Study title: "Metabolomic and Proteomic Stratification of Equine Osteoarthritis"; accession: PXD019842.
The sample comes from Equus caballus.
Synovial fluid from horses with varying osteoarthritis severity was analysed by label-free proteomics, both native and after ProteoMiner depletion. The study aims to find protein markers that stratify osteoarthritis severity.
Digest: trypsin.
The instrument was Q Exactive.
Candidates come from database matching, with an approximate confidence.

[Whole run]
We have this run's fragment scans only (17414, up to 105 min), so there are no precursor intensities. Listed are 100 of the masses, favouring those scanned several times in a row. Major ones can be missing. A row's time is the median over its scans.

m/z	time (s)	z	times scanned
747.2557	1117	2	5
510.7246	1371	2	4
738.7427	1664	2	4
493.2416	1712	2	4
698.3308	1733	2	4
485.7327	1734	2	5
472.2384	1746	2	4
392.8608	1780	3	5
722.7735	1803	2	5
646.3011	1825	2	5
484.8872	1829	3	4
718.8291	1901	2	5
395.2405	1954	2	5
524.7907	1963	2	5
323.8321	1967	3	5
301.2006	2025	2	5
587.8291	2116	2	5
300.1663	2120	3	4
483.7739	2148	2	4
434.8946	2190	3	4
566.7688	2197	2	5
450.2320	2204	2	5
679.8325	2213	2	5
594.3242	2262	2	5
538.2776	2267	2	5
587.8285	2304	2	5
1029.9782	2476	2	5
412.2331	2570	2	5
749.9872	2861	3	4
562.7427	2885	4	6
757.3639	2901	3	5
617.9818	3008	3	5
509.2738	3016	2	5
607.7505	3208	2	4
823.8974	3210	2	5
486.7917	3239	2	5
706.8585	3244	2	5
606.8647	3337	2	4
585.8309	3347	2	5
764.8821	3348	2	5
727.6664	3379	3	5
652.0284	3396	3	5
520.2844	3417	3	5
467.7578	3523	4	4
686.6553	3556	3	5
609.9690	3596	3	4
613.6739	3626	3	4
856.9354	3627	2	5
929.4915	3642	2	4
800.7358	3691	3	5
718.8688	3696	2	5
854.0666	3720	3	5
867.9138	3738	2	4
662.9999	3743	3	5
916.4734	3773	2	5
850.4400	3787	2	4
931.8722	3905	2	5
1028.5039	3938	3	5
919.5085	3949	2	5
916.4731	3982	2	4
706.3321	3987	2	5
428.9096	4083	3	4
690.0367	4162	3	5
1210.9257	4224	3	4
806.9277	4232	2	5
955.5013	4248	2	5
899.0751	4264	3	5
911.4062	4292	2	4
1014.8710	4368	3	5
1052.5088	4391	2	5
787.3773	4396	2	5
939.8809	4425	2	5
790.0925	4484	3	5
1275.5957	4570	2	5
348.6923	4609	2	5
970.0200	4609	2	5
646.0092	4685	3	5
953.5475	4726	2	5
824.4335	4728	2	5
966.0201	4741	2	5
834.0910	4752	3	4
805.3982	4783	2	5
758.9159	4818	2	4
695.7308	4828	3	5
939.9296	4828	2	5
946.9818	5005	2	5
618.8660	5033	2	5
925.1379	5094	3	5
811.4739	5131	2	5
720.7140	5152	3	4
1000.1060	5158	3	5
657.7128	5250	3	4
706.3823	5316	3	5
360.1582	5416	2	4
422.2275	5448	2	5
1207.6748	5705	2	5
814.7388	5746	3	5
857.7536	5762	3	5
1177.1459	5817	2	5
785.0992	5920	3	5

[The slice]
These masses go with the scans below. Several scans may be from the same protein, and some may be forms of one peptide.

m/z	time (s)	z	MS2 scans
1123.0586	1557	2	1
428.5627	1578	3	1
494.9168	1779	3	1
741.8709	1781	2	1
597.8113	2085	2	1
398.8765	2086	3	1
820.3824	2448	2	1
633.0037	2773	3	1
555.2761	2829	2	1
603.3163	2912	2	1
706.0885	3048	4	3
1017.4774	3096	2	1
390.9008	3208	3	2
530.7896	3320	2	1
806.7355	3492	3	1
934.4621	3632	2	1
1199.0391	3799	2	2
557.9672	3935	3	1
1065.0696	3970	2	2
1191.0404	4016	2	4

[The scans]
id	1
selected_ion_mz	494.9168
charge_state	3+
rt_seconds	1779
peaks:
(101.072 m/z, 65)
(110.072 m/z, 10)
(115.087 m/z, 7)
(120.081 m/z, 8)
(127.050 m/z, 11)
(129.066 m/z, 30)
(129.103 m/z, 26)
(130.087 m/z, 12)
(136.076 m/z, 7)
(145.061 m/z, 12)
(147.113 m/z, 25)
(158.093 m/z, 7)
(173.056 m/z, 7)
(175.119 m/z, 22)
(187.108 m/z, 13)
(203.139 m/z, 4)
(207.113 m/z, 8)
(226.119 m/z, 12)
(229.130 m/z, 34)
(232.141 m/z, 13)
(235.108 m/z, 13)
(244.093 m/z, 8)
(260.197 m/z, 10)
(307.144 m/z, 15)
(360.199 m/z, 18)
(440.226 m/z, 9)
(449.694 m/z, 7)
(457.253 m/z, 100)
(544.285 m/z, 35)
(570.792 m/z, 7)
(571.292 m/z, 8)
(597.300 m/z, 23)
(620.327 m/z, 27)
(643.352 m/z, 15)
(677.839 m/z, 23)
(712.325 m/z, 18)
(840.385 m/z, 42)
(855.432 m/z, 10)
Annotated peaks: 101.072 -> a2, 129.066 -> b2, 158.093 -> y1-NH3, 175.119 -> y1, 187.108 -> int. VS, 226.119 -> int. PQ, 229.130 -> y4^2, 232.141 -> y2, 244.093 -> b3, 360.199 -> y3, 440.226 -> y4-NH3, 457.253 -> y4, 544.285 -> y5, 570.792 -> y10^2, 571.292 -> y10^2 iso1, 620.327 -> y11^2, 643.352 -> y6, 677.839 -> y12^2, 840.385 -> b8, 855.432 -> y8
Peptide: GADVREPDVSPQGR
Estimated probability: 99%
Other contenders: none in contention

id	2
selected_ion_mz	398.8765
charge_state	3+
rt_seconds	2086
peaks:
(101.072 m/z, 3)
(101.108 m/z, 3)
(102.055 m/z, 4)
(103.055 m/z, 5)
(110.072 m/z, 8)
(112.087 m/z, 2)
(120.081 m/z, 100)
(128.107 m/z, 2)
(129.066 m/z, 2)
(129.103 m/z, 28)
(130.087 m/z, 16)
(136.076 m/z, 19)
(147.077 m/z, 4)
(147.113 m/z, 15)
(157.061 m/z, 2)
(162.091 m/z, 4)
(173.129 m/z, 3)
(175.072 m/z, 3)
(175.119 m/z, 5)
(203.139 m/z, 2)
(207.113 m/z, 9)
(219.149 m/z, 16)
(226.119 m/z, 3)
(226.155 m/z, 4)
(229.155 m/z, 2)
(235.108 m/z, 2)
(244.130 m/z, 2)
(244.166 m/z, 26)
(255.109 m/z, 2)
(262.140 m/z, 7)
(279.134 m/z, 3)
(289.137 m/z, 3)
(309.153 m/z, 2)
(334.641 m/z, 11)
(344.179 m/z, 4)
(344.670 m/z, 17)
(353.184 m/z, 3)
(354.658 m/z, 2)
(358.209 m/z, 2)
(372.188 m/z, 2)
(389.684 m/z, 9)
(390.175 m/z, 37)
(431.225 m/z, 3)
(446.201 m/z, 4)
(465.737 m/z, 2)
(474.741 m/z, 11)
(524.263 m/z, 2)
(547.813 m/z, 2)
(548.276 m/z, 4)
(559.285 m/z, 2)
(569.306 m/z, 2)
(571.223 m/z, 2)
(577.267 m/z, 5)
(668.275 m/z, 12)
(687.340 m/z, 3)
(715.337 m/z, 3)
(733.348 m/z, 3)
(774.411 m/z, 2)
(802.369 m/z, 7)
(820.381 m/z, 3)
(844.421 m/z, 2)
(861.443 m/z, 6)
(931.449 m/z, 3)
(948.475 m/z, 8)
Annotated peaks: 101.072 -> immonium Q, 101.108 -> immonium K, 112.087 -> immonium R-NH3, 120.081 -> immonium F, 129.103 -> y1-H2O, 130.087 -> y1-NH3, 147.077 -> int. SS-CO, 147.113 -> y1, 157.061 -> int. SS-H2O, 175.072 -> int. SS, 207.113 -> int. FS-CO, 219.149 -> a2, 235.108 -> int. FS, 244.130 -> y2-H2O, 262.140 -> y2, 372.188 -> y3-H2O, 431.225 -> y7^2, 446.201 -> int. SSDR, 465.737 -> y8-H2O^2, 474.741 -> y8^2, 548.276 -> y9^2, 774.411 -> y6, 844.421 -> y7-NH3, 861.443 -> y7, 931.449 -> y8-NH3, 948.475 -> y8
Peptide: VFSSDRLQDK
Estimated probability: 99%
Other contenders: none in contention

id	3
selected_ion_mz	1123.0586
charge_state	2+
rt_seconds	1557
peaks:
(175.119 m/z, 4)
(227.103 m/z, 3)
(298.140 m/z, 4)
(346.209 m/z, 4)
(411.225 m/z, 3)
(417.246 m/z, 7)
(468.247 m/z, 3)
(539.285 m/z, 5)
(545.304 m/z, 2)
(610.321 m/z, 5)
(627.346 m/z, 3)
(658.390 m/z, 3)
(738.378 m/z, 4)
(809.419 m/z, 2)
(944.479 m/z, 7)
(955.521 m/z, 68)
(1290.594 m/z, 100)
Annotated peaks: none made
Peptide: no peptide assigned

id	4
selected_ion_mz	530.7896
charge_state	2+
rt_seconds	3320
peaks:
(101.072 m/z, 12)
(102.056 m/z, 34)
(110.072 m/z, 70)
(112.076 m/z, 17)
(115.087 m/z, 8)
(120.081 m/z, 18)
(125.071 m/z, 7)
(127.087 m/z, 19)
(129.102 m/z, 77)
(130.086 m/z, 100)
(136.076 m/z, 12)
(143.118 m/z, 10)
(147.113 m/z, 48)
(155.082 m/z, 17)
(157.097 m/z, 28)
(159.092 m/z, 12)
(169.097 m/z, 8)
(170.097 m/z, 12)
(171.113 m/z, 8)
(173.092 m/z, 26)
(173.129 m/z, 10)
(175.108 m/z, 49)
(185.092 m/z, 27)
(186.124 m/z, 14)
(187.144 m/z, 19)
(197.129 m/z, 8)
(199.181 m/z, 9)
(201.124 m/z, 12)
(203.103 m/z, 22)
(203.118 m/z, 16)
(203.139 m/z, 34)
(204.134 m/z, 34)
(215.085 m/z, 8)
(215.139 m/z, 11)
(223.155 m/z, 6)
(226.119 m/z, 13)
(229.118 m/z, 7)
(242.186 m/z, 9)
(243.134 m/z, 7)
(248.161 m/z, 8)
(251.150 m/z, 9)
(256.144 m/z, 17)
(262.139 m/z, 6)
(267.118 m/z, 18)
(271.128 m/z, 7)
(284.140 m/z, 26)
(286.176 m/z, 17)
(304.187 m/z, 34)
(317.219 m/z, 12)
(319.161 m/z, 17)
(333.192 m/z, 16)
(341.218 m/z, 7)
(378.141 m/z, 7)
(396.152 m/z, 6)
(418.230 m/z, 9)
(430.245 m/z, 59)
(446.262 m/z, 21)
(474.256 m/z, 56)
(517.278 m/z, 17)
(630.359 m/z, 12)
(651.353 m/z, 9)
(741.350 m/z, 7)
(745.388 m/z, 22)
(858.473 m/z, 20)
Annotated peaks: 129.102 -> y1-H2O, 130.086 -> y1-NH3, 147.113 -> y1, 159.092 -> immonium W, 175.108 -> a2, 185.092 -> b2-H2O, 203.103 -> b2, 333.192 -> y2, 430.245 -> y3, 517.278 -> y4, 630.359 -> y5, 745.388 -> y6, 858.473 -> y7
Peptide: TTLDLSPWK
Estimated probability: 99%
Other contenders: none in contention

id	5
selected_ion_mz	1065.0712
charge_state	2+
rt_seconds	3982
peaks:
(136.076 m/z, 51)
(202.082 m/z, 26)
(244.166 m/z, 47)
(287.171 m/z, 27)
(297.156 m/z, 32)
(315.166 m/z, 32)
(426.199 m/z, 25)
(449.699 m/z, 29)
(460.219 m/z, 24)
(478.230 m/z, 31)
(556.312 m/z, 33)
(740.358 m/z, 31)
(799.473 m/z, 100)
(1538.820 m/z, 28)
Annotated peaks: 136.076 -> immonium Y, 202.082 -> b3, 244.166 -> y2, 287.171 -> a4, 297.156 -> b4-H2O, 315.166 -> b4, 426.199 -> int. PAQE, 460.219 -> b5-H2O, 478.230 -> b5, 556.312 -> int. PPFTI, 799.473 -> y7, 1538.820 -> y14
Peptide: SGGLYLPAQESQVPPFTIPK
Estimated probability: 90%
Other contenders: none in contention

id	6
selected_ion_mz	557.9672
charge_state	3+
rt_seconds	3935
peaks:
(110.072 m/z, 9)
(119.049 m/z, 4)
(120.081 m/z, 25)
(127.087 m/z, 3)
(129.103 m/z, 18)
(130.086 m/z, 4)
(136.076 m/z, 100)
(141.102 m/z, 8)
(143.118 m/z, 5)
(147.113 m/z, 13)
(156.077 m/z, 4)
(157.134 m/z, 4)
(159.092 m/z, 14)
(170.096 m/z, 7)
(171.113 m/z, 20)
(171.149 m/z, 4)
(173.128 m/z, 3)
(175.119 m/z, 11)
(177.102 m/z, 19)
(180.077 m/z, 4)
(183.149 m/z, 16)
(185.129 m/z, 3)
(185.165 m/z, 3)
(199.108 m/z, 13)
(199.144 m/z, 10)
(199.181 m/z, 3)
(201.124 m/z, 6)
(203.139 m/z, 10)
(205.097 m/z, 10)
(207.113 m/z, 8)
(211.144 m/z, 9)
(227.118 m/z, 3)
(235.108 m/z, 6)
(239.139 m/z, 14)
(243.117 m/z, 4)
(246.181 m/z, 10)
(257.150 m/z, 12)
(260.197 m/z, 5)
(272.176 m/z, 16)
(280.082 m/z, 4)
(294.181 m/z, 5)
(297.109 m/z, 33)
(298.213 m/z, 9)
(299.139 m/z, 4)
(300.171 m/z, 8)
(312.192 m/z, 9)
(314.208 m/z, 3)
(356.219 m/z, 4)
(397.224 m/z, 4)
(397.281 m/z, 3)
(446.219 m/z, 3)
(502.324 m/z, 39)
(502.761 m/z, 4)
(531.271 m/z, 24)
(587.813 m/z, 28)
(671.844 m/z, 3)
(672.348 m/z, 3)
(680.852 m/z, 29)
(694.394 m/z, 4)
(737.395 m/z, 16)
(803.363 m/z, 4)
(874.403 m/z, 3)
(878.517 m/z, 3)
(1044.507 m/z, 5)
Annotated peaks: 159.092 -> immonium W, 171.113 -> a2, 175.119 -> y1, 199.108 -> b2, 294.181 -> b3-H2O, 312.192 -> b3, 397.224 -> int. PLW, 446.219 -> y8^2, 502.761 -> y9^2, 531.271 -> y10^2, 587.813 -> y11^2, 671.844 -> y12-H2O^2, 672.348 -> y12-H2O^2 iso1, 680.852 -> y12^2, 737.395 -> y13^2, 803.363 -> y7-NH3, 874.403 -> y8-NH3, 1044.507 -> y10-NH3
Peptide: TPLWIGLASEEGSRR
Estimated probability: 99%
Other contenders: none in contention

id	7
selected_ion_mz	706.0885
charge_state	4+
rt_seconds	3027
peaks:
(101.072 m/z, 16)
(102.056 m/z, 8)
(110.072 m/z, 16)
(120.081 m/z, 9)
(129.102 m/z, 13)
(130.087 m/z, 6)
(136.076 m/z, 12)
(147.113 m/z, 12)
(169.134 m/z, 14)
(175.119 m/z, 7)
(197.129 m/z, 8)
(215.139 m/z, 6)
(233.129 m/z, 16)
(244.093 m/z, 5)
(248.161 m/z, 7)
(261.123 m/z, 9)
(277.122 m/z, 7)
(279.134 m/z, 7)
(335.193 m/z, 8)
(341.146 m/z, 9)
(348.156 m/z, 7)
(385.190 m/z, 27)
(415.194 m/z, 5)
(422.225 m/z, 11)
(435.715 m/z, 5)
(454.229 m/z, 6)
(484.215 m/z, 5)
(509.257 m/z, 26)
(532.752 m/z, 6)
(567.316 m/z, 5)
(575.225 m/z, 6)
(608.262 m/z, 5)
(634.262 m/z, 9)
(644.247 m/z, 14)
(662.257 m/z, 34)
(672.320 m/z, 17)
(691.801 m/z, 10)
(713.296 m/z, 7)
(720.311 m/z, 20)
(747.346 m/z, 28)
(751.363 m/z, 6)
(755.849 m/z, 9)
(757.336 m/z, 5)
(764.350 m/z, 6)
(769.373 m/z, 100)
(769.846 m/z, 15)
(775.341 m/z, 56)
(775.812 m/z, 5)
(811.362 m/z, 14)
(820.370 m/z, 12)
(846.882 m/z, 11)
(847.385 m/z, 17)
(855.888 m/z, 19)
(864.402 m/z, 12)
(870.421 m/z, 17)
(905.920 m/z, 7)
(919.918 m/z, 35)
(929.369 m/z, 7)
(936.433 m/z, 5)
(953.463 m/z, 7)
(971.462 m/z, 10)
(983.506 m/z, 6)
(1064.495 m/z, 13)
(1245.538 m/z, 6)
Annotated peaks: 101.072 -> immonium Q, 102.056 -> immonium E, 110.072 -> immonium H, 129.102 -> y1-H2O, 130.087 -> y1-NH3, 136.076 -> immonium Y, 147.113 -> y1, 169.134 -> int. PV-CO, 197.129 -> int. PV, 215.139 -> int. LT, 233.129 -> int. PY-CO, 248.161 -> y2, 261.123 -> int. PY, 335.193 -> y3, 348.156 -> int. PYS, 385.190 -> y7^2, 415.194 -> b3, 422.225 -> y4, 435.715 -> y8^2, 509.257 -> y5, 575.225 -> b4, 608.262 -> int. PVC[+57.0215]GGH, 634.262 -> a5, 644.247 -> b5-H2O, 662.257 -> b5, 672.320 -> y6, 691.801 -> b12^2, 720.311 -> b13^2, 747.346 -> a6, 751.363 -> y7-H2O, 757.336 -> b6-H2O, 769.373 -> y7, 769.846 -> b14^2, 775.341 -> b6, 811.362 -> b15-H2O^2, 820.370 -> b15^2, 846.882 -> b16-H2O^2, 847.385 -> b16-H2O^2 iso1, 855.888 -> b16^2, 870.421 -> y8, 919.918 -> b17^2, 971.462 -> b8, 983.506 -> y9, 1245.538 -> b11
Peptide: REEC[+57.0215]SIPVC[+57.0215]GGHGVTAQLTPYSSSTK
Estimated probability: 99%
Other contenders: none in contention

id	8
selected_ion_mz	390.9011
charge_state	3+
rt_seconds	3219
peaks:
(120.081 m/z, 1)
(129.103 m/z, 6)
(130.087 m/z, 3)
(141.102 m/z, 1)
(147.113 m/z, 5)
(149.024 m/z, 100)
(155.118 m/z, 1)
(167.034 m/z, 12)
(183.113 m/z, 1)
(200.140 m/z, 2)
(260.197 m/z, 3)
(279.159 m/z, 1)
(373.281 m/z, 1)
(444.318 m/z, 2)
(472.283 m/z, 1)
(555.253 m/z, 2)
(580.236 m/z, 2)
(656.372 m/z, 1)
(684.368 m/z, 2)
Annotated peaks: 129.103 -> y1-H2O, 130.087 -> y1-NH3, 147.113 -> y1, 200.140 -> a2, 260.197 -> y2, 373.281 -> y3, 444.318 -> y4, 472.283 -> y8^2
Peptide: NLDRDIALLK
Estimated probability: 90%
Other contenders: none in contention

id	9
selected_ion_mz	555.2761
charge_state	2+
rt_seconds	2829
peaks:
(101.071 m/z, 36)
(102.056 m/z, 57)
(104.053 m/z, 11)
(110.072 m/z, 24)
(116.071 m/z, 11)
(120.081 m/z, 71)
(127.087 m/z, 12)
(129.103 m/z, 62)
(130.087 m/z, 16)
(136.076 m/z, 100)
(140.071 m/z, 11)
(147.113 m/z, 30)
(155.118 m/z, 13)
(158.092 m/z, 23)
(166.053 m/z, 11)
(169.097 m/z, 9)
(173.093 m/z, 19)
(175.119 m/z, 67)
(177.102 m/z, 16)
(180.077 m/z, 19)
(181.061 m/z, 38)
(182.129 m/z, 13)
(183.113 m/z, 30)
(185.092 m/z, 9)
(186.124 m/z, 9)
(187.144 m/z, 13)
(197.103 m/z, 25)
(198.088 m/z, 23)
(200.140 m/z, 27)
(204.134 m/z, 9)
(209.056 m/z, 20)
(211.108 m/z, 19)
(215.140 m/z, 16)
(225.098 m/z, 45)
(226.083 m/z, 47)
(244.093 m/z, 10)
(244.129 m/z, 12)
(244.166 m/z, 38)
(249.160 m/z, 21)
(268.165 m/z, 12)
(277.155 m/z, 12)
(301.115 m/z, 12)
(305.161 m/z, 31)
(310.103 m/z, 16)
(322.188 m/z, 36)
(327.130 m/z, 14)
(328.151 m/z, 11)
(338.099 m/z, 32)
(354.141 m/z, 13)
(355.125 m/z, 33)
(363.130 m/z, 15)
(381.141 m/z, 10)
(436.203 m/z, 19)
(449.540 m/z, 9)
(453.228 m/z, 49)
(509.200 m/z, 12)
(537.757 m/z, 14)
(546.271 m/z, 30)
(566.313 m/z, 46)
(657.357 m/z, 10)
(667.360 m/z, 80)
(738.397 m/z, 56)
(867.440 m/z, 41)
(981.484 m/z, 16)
Annotated peaks: 101.071 -> a1, 102.056 -> immonium E, 104.053 -> immonium M, 120.081 -> immonium F, 158.092 -> y1-NH3, 173.093 -> int. AT, 175.119 -> y1, 187.144 -> int. TL-CO, 215.140 -> int. TL, 225.098 -> b2-H2O, 226.083 -> b2-NH3, 244.093 -> int. NE, 305.161 -> y2-NH3, 322.188 -> y2, 354.141 -> b3-H2O, 355.125 -> b3-NH3, 436.203 -> y3-NH3, 453.228 -> y3, 546.271 -> parent-H2O^2, 566.313 -> y4, 667.360 -> y5, 738.397 -> y6, 867.440 -> y7, 981.484 -> y8
Peptide: QNEATLMFR
Estimated probability: 99%
Other contenders: none in contention

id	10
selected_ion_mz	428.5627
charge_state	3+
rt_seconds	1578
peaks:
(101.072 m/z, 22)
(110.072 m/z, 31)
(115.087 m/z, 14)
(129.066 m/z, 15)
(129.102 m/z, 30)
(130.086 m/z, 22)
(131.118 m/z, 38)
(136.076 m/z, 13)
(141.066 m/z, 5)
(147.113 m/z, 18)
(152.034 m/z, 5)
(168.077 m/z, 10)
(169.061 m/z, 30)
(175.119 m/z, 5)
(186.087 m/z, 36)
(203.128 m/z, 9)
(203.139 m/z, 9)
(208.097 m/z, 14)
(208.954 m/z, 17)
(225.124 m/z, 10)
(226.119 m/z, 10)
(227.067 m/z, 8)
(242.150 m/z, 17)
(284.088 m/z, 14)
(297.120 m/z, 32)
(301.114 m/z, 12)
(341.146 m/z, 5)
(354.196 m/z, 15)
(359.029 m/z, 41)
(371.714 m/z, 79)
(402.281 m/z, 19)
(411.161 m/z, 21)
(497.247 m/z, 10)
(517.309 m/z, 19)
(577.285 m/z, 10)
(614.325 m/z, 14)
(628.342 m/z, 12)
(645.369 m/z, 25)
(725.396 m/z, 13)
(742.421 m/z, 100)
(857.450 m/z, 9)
Annotated peaks: 101.072 -> immonium Q, 129.102 -> y1-H2O, 130.086 -> y1-NH3, 147.113 -> y1, 186.087 -> int. QG, 225.124 -> b2-NH3, 226.119 -> int. PQ, 242.150 -> b2, 301.114 -> int. GQD, 341.146 -> int. QDP, 371.714 -> y6^2, 402.281 -> y3, 497.247 -> int. PQDR, 517.309 -> y4, 577.285 -> y10-NH3^2, 628.342 -> y5-NH3, 645.369 -> y5, 725.396 -> y6-NH3, 742.421 -> y6, 857.450 -> y7
Peptide: IQGQDPQDRVK
Estimated probability: 99%
Other contenders: none in contention

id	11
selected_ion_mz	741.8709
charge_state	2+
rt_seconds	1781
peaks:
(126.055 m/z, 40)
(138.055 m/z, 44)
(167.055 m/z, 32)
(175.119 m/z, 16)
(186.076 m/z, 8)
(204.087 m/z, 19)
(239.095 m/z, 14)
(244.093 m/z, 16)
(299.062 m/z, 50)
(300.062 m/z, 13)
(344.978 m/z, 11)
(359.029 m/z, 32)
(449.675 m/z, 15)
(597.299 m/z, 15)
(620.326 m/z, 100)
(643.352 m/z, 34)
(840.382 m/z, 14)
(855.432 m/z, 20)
Same neutral mass as scan 1, at another charge and at about the same time. Shared peaks include scan 1's b3, b8, y1, y6, y8 and y11^2.
Annotated peaks: 175.119 -> y1, 244.093 -> b3, 620.326 -> y11^2, 643.352 -> y6, 840.382 -> b8, 855.432 -> y8
Peptide: GADVREPDVSPQGR
Estimated probability: 90%
Other contenders: none in contention

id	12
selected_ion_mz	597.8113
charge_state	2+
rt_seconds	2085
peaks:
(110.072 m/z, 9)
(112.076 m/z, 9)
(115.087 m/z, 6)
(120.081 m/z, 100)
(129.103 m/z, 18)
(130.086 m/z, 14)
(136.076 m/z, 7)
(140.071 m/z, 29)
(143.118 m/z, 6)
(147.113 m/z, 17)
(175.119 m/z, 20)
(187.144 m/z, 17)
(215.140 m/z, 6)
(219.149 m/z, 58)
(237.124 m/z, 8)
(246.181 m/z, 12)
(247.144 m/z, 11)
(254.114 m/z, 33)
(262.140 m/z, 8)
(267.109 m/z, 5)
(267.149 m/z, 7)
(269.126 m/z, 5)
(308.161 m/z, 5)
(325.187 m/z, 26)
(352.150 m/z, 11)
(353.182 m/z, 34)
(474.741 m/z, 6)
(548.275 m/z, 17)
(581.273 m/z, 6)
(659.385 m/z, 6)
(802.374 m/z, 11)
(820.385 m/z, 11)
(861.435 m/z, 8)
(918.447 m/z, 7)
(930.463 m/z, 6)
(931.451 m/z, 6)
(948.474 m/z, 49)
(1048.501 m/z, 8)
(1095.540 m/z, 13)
Same neutral mass as scan 2, in a different charge state and at about the same time. Shared peaks include that scan's y1, y2, y7, y8, y8^2 and y9^2.
Annotated peaks: 120.081 -> immonium F, 129.103 -> y1-H2O, 130.086 -> y1-NH3, 147.113 -> y1, 219.149 -> a2, 247.144 -> b2, 262.140 -> y2, 474.741 -> y8^2, 548.275 -> y9^2, 659.385 -> y5, 861.435 -> y7, 930.463 -> y8-H2O, 931.451 -> y8-NH3, 948.474 -> y8, 1048.501 -> b9, 1095.540 -> y9
Peptide: VFSSDRLQDK
Estimated probability: 99%
Other contenders: none in contention

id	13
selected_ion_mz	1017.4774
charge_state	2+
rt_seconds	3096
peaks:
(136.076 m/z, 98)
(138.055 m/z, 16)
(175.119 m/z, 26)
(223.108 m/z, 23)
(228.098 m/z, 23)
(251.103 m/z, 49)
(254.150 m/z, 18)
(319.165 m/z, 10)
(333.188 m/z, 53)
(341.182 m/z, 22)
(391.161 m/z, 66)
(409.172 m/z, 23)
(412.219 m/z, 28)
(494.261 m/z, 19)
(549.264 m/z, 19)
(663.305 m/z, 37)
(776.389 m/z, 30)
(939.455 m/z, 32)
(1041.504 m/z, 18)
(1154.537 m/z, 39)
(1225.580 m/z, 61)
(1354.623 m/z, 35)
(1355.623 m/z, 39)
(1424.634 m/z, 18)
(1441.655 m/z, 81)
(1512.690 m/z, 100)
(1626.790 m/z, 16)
Annotated peaks: 136.076 -> immonium Y, 175.119 -> y1, 223.108 -> a2, 251.103 -> b2, 333.188 -> y3, 391.161 -> b4-H2O, 409.172 -> b4, 549.264 -> y5, 663.305 -> y6, 776.389 -> y7, 939.455 -> y8, 1154.537 -> y10, 1225.580 -> y11, 1354.623 -> y12, 1355.623 -> y12 iso1, 1424.634 -> y13-NH3, 1441.655 -> y13, 1512.690 -> y14
Peptide: YSGTIASEANTYLNSEGTR
Estimated probability: 99%
Other contenders: none in contention

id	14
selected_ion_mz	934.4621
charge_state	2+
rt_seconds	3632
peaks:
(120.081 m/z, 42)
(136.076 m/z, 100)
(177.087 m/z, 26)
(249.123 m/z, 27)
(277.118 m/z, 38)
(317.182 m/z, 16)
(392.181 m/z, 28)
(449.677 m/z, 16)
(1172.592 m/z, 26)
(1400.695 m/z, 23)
Annotated peaks: 120.081 -> immonium F, 136.076 -> immonium Y, 177.087 -> y2, 249.123 -> a2, 277.118 -> b2, 1172.592 -> b10, 1400.695 -> b12
Peptide: FELELRPTGEVEQYSA
Estimated probability: 90%
Other contenders: none in contention

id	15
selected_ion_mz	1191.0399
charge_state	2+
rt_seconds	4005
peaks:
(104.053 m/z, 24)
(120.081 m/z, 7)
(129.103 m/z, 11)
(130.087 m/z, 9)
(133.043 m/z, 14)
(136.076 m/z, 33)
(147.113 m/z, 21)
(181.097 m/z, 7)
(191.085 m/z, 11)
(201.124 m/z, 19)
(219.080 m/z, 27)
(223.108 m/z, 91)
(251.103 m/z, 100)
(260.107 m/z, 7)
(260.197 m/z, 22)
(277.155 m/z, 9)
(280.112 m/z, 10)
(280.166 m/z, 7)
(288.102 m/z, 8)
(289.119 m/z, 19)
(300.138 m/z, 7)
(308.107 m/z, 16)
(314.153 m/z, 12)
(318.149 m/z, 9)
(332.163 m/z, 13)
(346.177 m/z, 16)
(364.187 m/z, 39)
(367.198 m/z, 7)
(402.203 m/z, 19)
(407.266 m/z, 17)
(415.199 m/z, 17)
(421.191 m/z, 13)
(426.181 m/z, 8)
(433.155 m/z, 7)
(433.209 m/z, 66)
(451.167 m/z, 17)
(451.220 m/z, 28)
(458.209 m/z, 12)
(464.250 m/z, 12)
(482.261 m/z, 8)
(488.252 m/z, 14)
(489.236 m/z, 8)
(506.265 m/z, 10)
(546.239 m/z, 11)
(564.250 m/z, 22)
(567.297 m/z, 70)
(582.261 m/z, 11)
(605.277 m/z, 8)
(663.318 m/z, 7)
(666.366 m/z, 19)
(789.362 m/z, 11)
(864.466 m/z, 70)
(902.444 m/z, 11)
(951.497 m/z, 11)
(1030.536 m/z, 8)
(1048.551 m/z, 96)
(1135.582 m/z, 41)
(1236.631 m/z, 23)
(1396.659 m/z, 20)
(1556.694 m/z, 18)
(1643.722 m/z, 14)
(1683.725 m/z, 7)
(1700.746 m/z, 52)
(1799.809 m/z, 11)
Annotated peaks: 104.053 -> immonium M, 120.081 -> immonium F, 129.103 -> y1-H2O, 130.087 -> y1-NH3, 133.043 -> immonium C(cam), 136.076 -> immonium Y, 147.113 -> y1, 191.085 -> int. SM-CO, 201.124 -> int. LS, 219.080 -> int. SM, 223.108 -> a2, 251.103 -> b2, 260.107 -> int. VC[+57.0215], 260.197 -> y2, 277.155 -> int. YL, 280.112 -> int. C[+57.0215]F-CO, 300.138 -> int. SMV-H2O, 308.107 -> int. C[+57.0215]F, 314.153 -> int. LSM-H2O, 318.149 -> int. SMV, 332.163 -> int. LSM, 346.177 -> b3-H2O, 364.187 -> b3, 407.266 -> y3, 421.191 -> int. C[+57.0215]FL, 433.209 -> b4-H2O, 451.220 -> b4, 458.209 -> int. PTVC[+57.0215], 482.261 -> int. PSPTV, 564.250 -> b5-H2O, 567.297 -> y4, 582.261 -> b5, 605.277 -> int. PTVC[+57.0215]F, 663.318 -> b6-H2O, 666.366 -> y5, 864.466 -> y7, 951.497 -> y8, 1030.536 -> y9-H2O, 1048.551 -> y9, 1135.582 -> y10, 1236.631 -> y11, 1396.659 -> y12, 1556.694 -> y13, 1643.722 -> y14, 1683.725 -> y15-NH3, 1700.746 -> y15, 1799.809 -> y16
Peptide: SYLSMVGSC[+57.0215]C[+57.0215]TSPSPTVC[+57.0215]FLK
Estimated probability: 99%
Other contenders: none in contention

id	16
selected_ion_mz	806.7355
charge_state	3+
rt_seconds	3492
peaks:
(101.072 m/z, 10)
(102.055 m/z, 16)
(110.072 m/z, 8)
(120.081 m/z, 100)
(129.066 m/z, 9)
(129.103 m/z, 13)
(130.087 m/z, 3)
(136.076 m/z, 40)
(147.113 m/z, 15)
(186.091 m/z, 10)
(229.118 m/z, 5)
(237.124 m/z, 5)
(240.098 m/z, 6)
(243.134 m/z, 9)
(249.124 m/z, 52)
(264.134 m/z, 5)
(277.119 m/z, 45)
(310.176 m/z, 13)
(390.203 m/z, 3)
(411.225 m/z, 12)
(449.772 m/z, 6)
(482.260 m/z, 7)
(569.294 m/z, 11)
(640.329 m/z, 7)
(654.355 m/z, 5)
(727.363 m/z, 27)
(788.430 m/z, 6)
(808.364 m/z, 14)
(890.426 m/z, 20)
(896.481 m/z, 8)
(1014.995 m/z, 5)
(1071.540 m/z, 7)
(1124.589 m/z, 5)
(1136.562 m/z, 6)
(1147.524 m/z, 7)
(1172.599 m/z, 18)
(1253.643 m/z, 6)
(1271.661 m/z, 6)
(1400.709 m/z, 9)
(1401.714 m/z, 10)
Compared with scan 14, this peptide measures about 550.28 Da heavier. The peaks in common include scan 14's b2, b10 and b12. Moved by the same mass: scan 14's y2 to 727.363 (y7 here).
Annotated peaks: 101.072 -> immonium Q, 102.055 -> immonium E, 120.081 -> immonium F, 129.103 -> y1-H2O, 130.087 -> y1-NH3, 136.076 -> immonium Y, 147.113 -> y1, 229.118 -> int. EV, 243.134 -> int. EL, 249.124 -> a2, 277.119 -> b2, 310.176 -> y2, 390.203 -> b3, 411.225 -> y3, 482.260 -> y4, 569.294 -> y5, 640.329 -> y6, 727.363 -> y7, 788.430 -> b6, 890.426 -> y8, 1014.995 -> y18^2, 1071.540 -> y19^2, 1147.524 -> y10, 1172.599 -> b10, 1253.643 -> b11-H2O, 1271.661 -> b11, 1400.709 -> b12, 1401.714 -> b12 iso1
Peptide: FELELRPTGEVEQYSASATYK
Estimated probability: 99%
Other contenders: none in contention

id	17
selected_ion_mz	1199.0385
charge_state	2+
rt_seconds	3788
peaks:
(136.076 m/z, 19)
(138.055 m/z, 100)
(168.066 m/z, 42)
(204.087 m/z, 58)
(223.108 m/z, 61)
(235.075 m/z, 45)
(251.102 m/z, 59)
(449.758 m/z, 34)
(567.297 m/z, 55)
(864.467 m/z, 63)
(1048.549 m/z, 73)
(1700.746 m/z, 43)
Against scan 15, the neutral mass is about 16.00 Da heavier. Shared peaks include scan 15's b2, y4, y7, y9 and y15.
Annotated peaks: 136.076 -> immonium Y, 223.108 -> a2, 235.075 -> int. SM[+15.9949], 251.102 -> b2, 567.297 -> y4, 864.467 -> y7, 1048.549 -> y9, 1700.746 -> y15
Peptide: SYLSM[+15.9949]VGSC[+57.0215]C[+57.0215]TSPSPTVC[+57.0215]FLK
Estimated probability: 90%
Other contenders: none in contention

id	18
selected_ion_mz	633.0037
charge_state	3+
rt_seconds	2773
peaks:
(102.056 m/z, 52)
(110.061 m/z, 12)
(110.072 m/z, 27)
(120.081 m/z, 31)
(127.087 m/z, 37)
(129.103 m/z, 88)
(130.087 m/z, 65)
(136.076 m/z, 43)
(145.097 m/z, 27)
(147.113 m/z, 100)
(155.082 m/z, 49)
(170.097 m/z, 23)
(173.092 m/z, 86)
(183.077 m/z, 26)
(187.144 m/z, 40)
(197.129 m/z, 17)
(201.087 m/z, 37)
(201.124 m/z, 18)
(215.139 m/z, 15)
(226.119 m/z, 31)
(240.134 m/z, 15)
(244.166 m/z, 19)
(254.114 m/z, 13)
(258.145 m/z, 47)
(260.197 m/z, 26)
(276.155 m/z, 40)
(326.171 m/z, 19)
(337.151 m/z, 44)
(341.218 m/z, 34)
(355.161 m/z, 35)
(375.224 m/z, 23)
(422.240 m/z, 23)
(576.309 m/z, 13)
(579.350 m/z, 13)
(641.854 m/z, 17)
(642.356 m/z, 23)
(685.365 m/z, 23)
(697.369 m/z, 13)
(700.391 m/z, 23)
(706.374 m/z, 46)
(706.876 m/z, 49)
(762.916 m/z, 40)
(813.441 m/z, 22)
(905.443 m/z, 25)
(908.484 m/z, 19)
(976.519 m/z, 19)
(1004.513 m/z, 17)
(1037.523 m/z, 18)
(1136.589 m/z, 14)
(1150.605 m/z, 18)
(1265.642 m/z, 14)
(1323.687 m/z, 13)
Annotated peaks: 102.056 -> a1, 129.103 -> y1-H2O, 130.087 -> y1-NH3, 147.113 -> y1, 173.092 -> a2, 183.077 -> b2-H2O, 187.144 -> int. TL-CO, 197.129 -> int. PV, 201.087 -> b2, 215.139 -> int. TL, 254.114 -> b3-H2O, 258.145 -> y2-H2O, 276.155 -> y2, 326.171 -> int. PVE, 355.161 -> b4-H2O, 375.224 -> y3, 641.854 -> y11^2, 642.356 -> y11^2 iso1, 697.369 -> b13^2, 700.391 -> y6, 706.374 -> y12^2, 706.876 -> y12^2 iso1, 762.916 -> y13^2, 813.441 -> y14^2
Peptide: EAATLESERPLPVEVEK
Estimated probability: 99%
Other contenders: none in contention

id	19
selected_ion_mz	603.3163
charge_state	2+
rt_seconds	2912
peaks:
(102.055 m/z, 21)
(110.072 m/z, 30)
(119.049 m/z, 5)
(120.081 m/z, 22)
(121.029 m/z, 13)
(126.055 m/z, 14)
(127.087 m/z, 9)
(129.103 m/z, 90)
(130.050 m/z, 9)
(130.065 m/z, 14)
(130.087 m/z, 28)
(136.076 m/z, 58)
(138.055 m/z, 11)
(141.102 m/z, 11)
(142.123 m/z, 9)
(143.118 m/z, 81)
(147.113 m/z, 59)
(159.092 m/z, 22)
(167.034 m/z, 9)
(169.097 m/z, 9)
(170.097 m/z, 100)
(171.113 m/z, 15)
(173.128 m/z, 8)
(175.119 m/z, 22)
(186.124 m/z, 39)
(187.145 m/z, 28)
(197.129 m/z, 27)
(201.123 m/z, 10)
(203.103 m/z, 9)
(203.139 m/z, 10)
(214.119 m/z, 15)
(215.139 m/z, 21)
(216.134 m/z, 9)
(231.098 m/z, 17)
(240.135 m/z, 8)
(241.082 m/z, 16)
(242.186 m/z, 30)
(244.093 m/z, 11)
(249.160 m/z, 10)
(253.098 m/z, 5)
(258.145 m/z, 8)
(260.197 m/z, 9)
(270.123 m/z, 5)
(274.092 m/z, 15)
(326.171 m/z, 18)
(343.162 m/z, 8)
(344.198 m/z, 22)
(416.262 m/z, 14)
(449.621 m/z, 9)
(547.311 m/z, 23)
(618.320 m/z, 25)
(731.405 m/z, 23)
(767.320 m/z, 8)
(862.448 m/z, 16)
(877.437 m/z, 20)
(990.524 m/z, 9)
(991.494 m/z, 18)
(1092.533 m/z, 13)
Annotated peaks: 102.055 -> immonium E, 175.119 -> y1, 187.145 -> a2, 197.129 -> b2-H2O, 215.139 -> b2, 326.171 -> b3-H2O, 416.262 -> y3, 618.320 -> y5, 731.405 -> y6, 862.448 -> y7, 991.494 -> y8, 1092.533 -> y9
Peptide: ITEMLSDLQR
Estimated probability: 99%
Other contenders: none in contention

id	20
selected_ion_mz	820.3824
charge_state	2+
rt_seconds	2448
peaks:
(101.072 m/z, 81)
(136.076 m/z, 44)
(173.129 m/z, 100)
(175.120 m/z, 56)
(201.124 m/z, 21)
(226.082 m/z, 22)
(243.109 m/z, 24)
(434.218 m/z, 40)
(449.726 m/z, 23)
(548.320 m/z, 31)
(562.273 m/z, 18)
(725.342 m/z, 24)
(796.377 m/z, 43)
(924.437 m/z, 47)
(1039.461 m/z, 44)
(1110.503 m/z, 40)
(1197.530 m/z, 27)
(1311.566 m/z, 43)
Annotated peaks: 101.072 -> immonium Q, 136.076 -> immonium Y, 173.129 -> a2, 175.120 -> y1, 201.124 -> b2, 243.109 -> int. QN, 434.218 -> y4, 562.273 -> y5, 725.342 -> y6, 796.377 -> y7, 924.437 -> y8, 1039.461 -> y9, 1110.503 -> y10, 1197.530 -> y11, 1311.566 -> y12
Peptide: SLQNSADQAYQGAMR
Estimated probability: 99%
Other contenders: none in contention

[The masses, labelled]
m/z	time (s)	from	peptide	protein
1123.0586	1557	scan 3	unassigned	-
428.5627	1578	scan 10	IQGQDPQDRVK	MRC2
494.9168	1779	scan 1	GADVREPDVSPQGR	MRC2
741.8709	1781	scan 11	GADVREPDVSPQGR	MRC2
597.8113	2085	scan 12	VFSSDRLQDK	MRC2
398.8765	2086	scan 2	VFSSDRLQDK	MRC2
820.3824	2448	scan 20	SLQNSADQAYQGAMR	APOB
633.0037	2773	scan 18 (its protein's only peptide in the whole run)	EAATLESERPLPVEVEK	HDGF (rests on one peptide)
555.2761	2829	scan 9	QNEATLMFR	APOB
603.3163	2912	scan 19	ITEMLSDLQR	APOB
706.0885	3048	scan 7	REEC[+57.0215]SIPVC[+57.0215]GGHGVTAQLTPYSSSTK	Prothrombin (F7BFJ1)
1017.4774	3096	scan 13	YSGTIASEANTYLNSEGTR	APOB
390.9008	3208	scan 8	NLDRDIALLK	Prothrombin (F7BFJ1)
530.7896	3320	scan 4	TTLDLSPWK	APOB
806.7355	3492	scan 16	FELELRPTGEVEQYSASATYK	APOB
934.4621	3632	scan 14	FELELRPTGEVEQYSA	APOB
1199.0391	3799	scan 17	SYLSM[+15.9949]VGSC[+57.0215]C[+57.0215]TSPSPTVC[+57.0215]FLK	Vitamin D-binding protein (F6T0P6)
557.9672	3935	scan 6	TPLWIGLASEEGSRR	MRC2
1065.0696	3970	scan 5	SGGLYLPAQESQVPPFTIPK	APOB
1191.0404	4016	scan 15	SYLSMVGSC[+57.0215]C[+57.0215]TSPSPTVC[+57.0215]FLK	Vitamin D-binding protein (F6T0P6)

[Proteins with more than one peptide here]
- Scans 1, 2, 6, 10, 11 and 12: 4 peptides of C-type mannose receptor 2 (MRC2, F6SEM5). These scans cover residues 654-663, 782-795, 955-965 and 1150-1164 of its 1456 residues.
- Scans 4, 5, 9, 13, 14, 16, 19 and 20: 8 peptides of Apolipoprotein B (APOB, A0A3Q2HRX3). These scans cover residues 996-1016, 1039-1047, 1320-1339, 3501-3519, 3579-3587, 4095-4109 and 4290-4299 of its 4562 residues.
- Scans 7 and 8: 2 peptides of Prothrombin (F2, F7BFJ1). These scans cover residues 179-204 and 458-467 of its 622 residues.